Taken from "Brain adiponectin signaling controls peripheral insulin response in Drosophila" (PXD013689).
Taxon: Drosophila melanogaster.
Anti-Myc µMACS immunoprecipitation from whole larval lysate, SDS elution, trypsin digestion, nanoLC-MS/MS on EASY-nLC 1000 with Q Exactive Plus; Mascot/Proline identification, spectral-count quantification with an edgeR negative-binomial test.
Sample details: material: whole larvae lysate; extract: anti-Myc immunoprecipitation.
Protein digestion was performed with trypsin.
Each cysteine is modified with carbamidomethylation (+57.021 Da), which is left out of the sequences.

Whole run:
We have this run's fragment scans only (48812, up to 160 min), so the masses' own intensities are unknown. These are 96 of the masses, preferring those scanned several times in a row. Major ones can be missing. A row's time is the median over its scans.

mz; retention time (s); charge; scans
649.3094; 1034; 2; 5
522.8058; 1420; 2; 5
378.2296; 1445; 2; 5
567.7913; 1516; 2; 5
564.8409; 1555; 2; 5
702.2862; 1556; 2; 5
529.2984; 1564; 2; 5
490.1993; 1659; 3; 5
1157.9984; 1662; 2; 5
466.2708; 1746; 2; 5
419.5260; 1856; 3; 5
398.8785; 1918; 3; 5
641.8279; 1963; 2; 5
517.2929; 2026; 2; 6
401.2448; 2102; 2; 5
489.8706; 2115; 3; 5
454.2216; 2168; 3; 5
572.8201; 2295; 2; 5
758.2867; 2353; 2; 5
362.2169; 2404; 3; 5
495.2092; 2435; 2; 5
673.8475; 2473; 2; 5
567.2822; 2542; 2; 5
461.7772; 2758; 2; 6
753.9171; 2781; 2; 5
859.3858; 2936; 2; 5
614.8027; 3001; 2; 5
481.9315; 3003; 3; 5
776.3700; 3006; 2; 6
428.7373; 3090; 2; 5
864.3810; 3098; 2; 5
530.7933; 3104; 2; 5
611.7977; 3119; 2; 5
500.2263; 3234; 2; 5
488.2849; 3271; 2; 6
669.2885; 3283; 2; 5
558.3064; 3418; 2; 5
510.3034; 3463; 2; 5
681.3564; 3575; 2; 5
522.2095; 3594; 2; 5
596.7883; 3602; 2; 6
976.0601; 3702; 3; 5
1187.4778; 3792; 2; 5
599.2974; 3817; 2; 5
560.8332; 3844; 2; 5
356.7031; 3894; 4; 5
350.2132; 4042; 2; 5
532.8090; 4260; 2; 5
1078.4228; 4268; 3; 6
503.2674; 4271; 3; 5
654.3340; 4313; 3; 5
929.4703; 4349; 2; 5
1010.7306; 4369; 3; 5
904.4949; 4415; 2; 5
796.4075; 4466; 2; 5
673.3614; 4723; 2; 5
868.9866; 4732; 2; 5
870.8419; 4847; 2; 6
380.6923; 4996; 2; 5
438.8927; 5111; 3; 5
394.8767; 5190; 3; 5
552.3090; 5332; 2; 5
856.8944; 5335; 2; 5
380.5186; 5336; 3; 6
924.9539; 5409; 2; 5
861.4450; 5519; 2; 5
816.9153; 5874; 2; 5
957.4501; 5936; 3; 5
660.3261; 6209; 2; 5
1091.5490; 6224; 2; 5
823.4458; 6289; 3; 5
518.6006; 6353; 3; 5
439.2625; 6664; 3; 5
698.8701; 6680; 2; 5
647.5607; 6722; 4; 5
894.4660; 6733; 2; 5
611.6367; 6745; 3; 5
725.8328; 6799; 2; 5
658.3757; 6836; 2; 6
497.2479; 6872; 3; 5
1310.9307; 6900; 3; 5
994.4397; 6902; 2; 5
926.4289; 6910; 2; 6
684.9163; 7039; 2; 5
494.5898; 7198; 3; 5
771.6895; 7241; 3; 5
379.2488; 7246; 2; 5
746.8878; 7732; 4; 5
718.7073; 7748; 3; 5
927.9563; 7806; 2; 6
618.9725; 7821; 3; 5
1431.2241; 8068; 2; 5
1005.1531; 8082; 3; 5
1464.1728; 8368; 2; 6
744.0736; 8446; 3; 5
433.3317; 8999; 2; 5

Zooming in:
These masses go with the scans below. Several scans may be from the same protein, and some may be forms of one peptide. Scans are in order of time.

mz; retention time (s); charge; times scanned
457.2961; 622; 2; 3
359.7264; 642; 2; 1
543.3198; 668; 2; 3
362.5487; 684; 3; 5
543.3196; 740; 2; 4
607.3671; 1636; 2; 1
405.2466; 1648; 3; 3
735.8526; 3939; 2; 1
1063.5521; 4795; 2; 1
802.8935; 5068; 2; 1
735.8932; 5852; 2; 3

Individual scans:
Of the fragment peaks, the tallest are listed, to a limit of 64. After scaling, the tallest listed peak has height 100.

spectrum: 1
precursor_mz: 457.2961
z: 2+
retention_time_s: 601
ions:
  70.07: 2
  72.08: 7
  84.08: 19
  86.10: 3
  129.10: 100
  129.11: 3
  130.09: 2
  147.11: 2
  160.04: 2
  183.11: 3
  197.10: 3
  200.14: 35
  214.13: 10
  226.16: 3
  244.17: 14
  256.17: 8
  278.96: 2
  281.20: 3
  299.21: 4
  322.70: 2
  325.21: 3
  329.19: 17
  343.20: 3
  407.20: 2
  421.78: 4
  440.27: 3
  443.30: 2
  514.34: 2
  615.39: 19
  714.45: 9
Peak identities: 70.07: imm(P), 72.08: imm(V), 84.08: imm(K-17), 129.10: y1-18, 130.09: y1-17, 147.11: y1, 183.11: b2-17, 200.14: b2, 226.16: y2-18, 244.17: y2, 281.20: b3-18, 299.21: b3, 343.20: int(VTAA), 421.78: y8^2, 443.30: y4, 514.34: y5, 615.39: y6, 714.45: y7
Peptide candidates:
1. AKVTAAKPK (very high, 99%)

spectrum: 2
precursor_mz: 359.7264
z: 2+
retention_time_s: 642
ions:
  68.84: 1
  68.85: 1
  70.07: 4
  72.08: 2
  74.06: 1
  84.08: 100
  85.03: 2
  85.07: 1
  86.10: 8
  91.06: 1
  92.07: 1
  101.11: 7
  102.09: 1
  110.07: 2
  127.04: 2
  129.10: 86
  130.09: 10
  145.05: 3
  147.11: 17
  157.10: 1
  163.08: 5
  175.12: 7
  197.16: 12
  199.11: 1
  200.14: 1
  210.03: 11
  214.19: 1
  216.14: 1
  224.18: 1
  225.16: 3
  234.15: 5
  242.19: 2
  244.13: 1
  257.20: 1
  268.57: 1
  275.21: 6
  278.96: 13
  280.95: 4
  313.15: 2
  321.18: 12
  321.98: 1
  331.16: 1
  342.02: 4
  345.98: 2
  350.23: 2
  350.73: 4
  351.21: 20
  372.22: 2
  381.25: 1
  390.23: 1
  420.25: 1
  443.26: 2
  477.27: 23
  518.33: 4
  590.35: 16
Peak identities: 72.08: imm(V), 84.08: imm(K-17), 86.10: imm(L/I), 101.11: a1, 129.10: y1-18, 130.09: y1-17, 147.11: y1, 214.19: a2, 216.14: y2-18, 224.18: b2-18, 225.16: b2-17, 234.15: y2, 242.19: b2, 244.13: int(GVS), 321.18: y3, 331.16: int(GVSS), 351.21: parent-17^2, 381.25: b4-17, 420.25: y4, 477.27: y5, 590.35: y6
Peptide candidates:
1. KIGVSSK (very high, 99%)

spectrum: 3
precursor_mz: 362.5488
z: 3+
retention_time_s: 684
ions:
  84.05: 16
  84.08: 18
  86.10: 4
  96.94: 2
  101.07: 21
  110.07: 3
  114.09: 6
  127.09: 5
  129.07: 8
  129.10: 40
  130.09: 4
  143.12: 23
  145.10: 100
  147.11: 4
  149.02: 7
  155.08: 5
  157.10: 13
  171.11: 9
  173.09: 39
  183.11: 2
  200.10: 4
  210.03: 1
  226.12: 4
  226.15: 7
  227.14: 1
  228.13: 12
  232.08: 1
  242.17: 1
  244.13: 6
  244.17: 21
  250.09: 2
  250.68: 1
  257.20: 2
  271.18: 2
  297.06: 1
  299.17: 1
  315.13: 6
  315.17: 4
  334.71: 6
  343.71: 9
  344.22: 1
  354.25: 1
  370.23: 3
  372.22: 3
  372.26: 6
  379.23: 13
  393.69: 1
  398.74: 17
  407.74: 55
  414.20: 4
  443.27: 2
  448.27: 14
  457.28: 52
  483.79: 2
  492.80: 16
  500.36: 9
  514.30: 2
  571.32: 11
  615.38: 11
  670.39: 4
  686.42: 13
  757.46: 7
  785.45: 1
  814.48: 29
Peak identities: 84.08: imm(K-17), 101.07: int(GA-28), 129.07: int(GA), 129.10: y1-18, 130.09: y1-17, 143.12: int(AV-28), 145.10: a2, 147.11: y1, 155.08: b2-18, 157.10: int(VG), 171.11: int(AV), 173.09: b2, 200.10: int(GAA), 226.15: y2-18, 227.14: y2-17, 228.13: int(AVG), 242.17: y4-17^2, 244.13: int(DK), 244.17: y2, 250.68: y4^2, 257.20: int(KK), 299.17: int(AVGA), 315.13: int(GAAD), 315.17: int(ADK), 334.71: y6-18^2, 343.71: y6^2, 354.25: y3-18, 370.23: y7-18^2, 372.22: int(DKK), 372.26: y3, 379.23: y7^2, 398.74: y8-18^2, 407.74: y8^2, 448.27: y9-18^2, 457.28: y9^2, 483.79: y10-18^2, 492.80: y10^2, 500.36: y4, 615.38: y5, 686.42: y6, 757.46: y7, 814.48: y8
Peptide candidates:
1. TAVGAADKKPK (very high, 99%)

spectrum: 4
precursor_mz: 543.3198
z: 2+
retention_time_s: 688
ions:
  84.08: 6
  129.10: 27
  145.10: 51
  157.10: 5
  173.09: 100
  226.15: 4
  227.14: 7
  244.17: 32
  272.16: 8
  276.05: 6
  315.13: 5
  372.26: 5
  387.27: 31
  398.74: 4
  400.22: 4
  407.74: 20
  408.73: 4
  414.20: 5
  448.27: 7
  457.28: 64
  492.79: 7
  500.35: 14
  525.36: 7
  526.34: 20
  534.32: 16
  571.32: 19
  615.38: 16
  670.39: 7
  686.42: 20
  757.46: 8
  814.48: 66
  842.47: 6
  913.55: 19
Same neutral mass as scan 3, in a different charge state and at about the same time. Recurring here: scan 3's y4, y5, y6, y7, y8, y8^2, y9^2 and y10^2.
Peak identities: 84.08: imm(K-17), 129.10: y1-18, 145.10: a2, 157.10: int(VG), 173.09: b2, 226.15: y2-18, 227.14: y2-17, 244.17: y2, 272.16: b3, 315.13: int(GAAD), 372.26: y3, 398.74: y8-18^2, 400.22: b5, 407.74: y8^2, 448.27: y9-18^2, 457.28: y9^2, 492.79: y10^2, 500.35: y4, 534.32: parent-18^2, 615.38: y5, 686.42: y6, 757.46: y7, 814.48: y8, 842.47: b9, 913.55: y9
Peptide candidates:
1. TAVGAADKKPK (very high, 99%)

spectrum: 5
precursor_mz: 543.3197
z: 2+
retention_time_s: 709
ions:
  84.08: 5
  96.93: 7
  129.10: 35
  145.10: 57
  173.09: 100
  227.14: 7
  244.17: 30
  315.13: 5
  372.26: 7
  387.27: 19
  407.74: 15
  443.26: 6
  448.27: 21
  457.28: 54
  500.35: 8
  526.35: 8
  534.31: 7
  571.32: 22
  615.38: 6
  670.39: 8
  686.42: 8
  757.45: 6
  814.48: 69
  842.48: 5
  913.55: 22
The same precursor as scan 4 and at about the same time. The peaks in common include that scan's y4, y5, y6, y7, y8, y8^2, y9 and y9^2.
Peak identities: 84.08: imm(K-17), 129.10: y1-18, 145.10: a2, 173.09: b2, 227.14: y2-17, 244.17: y2, 315.13: int(GAAD), 372.26: y3, 407.74: y8^2, 448.27: y9-18^2, 457.28: y9^2, 500.35: y4, 534.31: parent-18^2, 615.38: y5, 686.42: y6, 757.45: y7, 814.48: y8, 842.48: b9, 913.55: y9
Peptide candidates:
1. TAVGAADKKPK (very high, 99%)

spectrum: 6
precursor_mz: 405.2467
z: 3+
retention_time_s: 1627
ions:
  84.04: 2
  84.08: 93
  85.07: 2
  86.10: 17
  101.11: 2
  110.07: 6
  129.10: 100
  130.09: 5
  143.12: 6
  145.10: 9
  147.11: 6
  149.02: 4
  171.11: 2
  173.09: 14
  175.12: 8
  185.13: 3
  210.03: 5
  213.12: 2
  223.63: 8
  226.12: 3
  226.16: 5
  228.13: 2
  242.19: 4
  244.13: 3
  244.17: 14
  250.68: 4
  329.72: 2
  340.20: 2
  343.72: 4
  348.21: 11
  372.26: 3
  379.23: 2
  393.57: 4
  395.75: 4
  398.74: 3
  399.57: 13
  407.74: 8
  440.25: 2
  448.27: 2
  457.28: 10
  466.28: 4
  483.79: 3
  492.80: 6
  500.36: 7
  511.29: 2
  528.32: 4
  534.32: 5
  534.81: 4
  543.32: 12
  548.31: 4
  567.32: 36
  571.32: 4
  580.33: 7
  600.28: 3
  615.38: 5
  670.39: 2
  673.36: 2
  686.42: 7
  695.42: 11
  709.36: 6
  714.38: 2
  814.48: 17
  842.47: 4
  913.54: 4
Compared with scan 4, the neutral mass is about 128.09 Da heavier. Recurring here: scan 4's y3, y4, y5, y6, y8, y8^2, y9 and y10^2. Moved by the same mass: scan 4's b5 to 528.32 (b6 here).
Peak identities: 84.08: imm(K-17), 101.11: a1, 129.10: y1-18, 130.09: y1-17, 147.11: y1, 213.12: b2-17, 226.16: y2-18, 228.13: int(AVG), 244.17: y2, 250.68: y4^2, 343.72: y6^2, 372.26: y3, 379.23: y7^2, 398.74: y8-18^2, 399.57: parent-17^3, 407.74: y8^2, 440.25: b5-17, 448.27: y9-18^2, 457.28: b5, 483.79: y10-18^2, 492.80: y10^2, 500.36: y4, 511.29: b6-17, 528.32: b6, 534.32: b11^2, 534.81: y11-17^2, 543.32: y11^2, 615.38: y5, 686.42: y6, 714.38: b8, 814.48: y8, 842.47: b9, 913.54: y9
Peptide candidates:
1. KTAVGAADKKPK (very high, 99%)

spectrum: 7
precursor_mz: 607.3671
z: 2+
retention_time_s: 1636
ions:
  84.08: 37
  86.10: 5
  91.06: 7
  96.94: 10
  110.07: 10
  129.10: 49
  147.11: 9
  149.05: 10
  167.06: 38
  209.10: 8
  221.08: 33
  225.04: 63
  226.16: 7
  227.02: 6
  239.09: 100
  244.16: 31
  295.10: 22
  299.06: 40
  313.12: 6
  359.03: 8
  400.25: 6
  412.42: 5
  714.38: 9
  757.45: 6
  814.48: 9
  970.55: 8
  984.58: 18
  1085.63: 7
Same neutral mass as scan 6, at another charge and at about the same time. Shared peaks include that scan's b8, y1, y2 and y8.
Peak identities: 84.08: imm(K-17), 129.10: y1-18, 147.11: y1, 226.16: y2-18, 244.16: y2, 400.25: b4, 714.38: b8, 757.45: y7, 814.48: y8, 970.55: b10, 984.58: y10, 1085.63: y11
Peptide candidates:
1. KTAVGAADKKPK (very high, 99%)

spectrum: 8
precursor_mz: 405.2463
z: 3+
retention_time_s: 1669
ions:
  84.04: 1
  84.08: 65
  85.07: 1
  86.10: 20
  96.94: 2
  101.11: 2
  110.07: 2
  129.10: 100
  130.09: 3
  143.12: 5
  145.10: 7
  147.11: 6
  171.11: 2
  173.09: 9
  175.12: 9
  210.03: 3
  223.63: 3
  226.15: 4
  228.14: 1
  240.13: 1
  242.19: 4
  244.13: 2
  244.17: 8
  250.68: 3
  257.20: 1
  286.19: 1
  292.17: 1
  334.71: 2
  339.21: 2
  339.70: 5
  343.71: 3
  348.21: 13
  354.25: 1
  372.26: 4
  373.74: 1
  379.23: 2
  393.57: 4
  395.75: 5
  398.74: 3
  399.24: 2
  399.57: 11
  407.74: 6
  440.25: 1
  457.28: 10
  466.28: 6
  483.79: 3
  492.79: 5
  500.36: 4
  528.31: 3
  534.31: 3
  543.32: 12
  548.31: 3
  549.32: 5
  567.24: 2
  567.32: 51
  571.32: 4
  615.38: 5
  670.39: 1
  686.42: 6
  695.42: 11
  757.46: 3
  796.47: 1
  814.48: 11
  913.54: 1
Same precursor as scan 6. The peaks in common include that scan's y6, y6^2, y7^2, y8, y8^2, y9, y10^2 and y11^2.
Peak identities: 84.08: imm(K-17), 101.11: a1, 129.10: y1-18, 130.09: y1-17, 147.11: y1, 226.15: y2-18, 228.14: int(AVG), 244.17: y2, 250.68: y4^2, 334.71: y6-18^2, 343.71: y6^2, 354.25: y3-18, 372.26: y3, 379.23: y7^2, 398.74: y8-18^2, 399.24: parent-18^3, 399.57: parent-17^3, 407.74: y8^2, 440.25: b5-17, 457.28: b5, 483.79: y10-18^2, 492.79: y10^2, 500.36: y4, 528.31: b6, 534.31: b11^2, 543.32: y11^2, 615.38: y5, 686.42: y6, 757.46: y7, 796.47: y8-18, 814.48: y8, 913.54: y9
Peptide candidates:
1. KTAVGAADKKPK (very high, 99%)

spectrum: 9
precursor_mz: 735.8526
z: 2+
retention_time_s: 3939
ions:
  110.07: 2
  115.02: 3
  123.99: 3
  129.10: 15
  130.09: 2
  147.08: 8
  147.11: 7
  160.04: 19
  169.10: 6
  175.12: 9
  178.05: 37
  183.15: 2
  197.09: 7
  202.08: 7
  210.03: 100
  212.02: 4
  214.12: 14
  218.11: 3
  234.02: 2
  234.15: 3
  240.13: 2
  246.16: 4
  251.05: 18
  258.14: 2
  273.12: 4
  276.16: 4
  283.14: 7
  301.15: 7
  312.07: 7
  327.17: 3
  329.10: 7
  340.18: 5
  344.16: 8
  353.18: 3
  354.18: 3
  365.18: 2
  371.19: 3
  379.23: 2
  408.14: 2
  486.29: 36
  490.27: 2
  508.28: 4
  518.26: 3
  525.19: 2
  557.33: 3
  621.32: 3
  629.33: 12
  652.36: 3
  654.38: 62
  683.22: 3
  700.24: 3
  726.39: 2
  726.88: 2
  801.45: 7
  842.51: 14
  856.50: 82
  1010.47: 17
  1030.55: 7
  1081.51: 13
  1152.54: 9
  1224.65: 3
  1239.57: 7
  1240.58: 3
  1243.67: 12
Peak identities: nothing assigned
Peptide candidates: no confident match

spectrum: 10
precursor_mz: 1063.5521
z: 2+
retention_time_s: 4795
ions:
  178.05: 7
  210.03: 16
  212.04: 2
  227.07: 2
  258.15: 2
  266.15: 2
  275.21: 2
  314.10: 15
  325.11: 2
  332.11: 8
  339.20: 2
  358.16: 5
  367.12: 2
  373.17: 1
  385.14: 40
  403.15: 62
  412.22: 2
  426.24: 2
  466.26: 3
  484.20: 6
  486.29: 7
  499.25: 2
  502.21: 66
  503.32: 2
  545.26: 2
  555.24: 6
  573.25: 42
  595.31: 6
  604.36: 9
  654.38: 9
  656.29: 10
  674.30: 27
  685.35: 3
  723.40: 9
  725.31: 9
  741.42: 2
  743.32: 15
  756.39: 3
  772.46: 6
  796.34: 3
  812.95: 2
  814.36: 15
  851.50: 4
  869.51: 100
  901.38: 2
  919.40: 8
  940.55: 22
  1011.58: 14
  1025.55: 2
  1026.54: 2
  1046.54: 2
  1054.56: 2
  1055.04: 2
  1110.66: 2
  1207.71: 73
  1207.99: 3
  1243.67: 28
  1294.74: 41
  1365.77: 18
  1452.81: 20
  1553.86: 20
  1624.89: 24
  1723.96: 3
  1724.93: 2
Peak identities: 227.07: b2-18, 258.15: int(EK), 266.15: int(APP), 275.21: y2, 314.10: b3-18, 332.11: b3, 339.20: int(PVAA), 373.17: int(DSAV), 385.14: b4-18, 403.15: b4, 466.26: int(PPATV), 484.20: b5-18, 486.29: y4-17, 502.21: b5, 503.32: y4, 545.26: a6, 555.24: b6-18, 573.25: b6, 595.31: int(PPATVE), 604.36: y5, 656.29: b7-18, 674.30: b7, 743.32: b8-18, 772.46: y7, 812.95: y17^2, 814.36: b9-18, 851.50: y8-18, 869.51: y8, 919.40: b10, 940.55: y9, 1011.58: y10, 1054.56: parent-18^2, 1055.04: parent-17^2, 1110.66: y11, 1207.71: y12, 1294.74: y13, 1365.77: y14, 1452.81: y15, 1553.86: y16, 1624.89: y17, 1723.96: y18
Peptide candidates:
1. (ac)-SDSAVATSASPVAAPPATVEKK (very high, 99%)

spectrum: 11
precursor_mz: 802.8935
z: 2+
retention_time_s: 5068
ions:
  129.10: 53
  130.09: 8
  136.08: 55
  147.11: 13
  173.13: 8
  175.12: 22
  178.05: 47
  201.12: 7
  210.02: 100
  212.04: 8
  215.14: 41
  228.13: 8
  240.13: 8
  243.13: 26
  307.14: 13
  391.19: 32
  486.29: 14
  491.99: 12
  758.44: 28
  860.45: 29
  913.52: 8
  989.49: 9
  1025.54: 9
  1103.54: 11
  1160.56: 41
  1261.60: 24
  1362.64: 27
Peak identities: 175.12: y1, 215.14: a2, 243.13: b2, 391.19: y3, 860.45: y7, 989.49: y8, 1103.54: y9, 1160.56: y10, 1261.60: y11, 1362.64: y12
Peptide candidates:
1. LETTGNENELLSER (very high, 99%)

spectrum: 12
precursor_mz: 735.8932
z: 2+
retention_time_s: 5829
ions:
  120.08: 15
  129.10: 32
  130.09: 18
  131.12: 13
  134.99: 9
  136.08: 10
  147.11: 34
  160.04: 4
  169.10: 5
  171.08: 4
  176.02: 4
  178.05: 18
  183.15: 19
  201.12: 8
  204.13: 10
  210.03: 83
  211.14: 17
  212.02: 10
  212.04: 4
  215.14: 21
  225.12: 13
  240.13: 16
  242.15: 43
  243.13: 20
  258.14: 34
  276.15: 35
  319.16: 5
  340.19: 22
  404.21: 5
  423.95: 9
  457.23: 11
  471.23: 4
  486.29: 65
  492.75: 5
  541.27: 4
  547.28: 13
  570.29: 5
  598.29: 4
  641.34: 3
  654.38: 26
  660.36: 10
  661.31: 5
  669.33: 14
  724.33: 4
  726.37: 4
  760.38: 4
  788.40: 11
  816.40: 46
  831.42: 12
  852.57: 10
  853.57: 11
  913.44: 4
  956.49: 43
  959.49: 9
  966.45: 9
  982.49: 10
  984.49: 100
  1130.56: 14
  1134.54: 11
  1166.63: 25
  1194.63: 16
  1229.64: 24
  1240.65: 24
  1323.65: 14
Peak identities: 129.10: y1-18, 130.09: y1-17, 147.11: y1, 204.13: y2, 225.12: b2-17, 242.15: b2, 319.16: y3, 547.28: y5, 570.29: b5, 660.36: y6, 1130.56: y10, 1229.64: y11
Peptide candidates:
1. IQVNDQIIEVDGK (very high, 99%)
Apparently also in the isolation window: LEAELGSHEPAIQAVQEAGEK [z=3] - 243.13: b2, 276.15: y2, 404.21: y4, 661.31: y6, 760.38: y7, 831.42: y8, 966.45: b9, 1134.54: b11, 1240.65: y12

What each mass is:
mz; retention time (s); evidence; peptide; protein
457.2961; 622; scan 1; AKVTAAKPK; His1
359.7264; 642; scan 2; KIGVSSK; His1
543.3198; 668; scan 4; TAVGAADKKPK; His1
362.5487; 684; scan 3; TAVGAADKKPK; His1
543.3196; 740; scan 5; TAVGAADKKPK; His1
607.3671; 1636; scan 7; KTAVGAADKKPK; His1
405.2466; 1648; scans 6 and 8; KTAVGAADKKPK; His1
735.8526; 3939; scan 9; unlabelled; -
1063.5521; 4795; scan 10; (ac)-SDSAVATSASPVAAPPATVEKK; His1
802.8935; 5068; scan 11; LETTGNENELLSER; Spn
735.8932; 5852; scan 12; IQVNDQIIEVDGK; Spn

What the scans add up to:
- Scans 1, 2, 3, 4, 5, 6, 7, 8 and 10: 5 peptides of Histone H1 (His1, P02255). These scans cover residues 2-23, 149-167 and 206-214 of its 256 residues.
- Scans 11 and 12: 2 peptides of Neurabin-1 (Spn, M9NFI9). These scans cover residues 1308-1320 and 1457-1470 of its 2148 residues.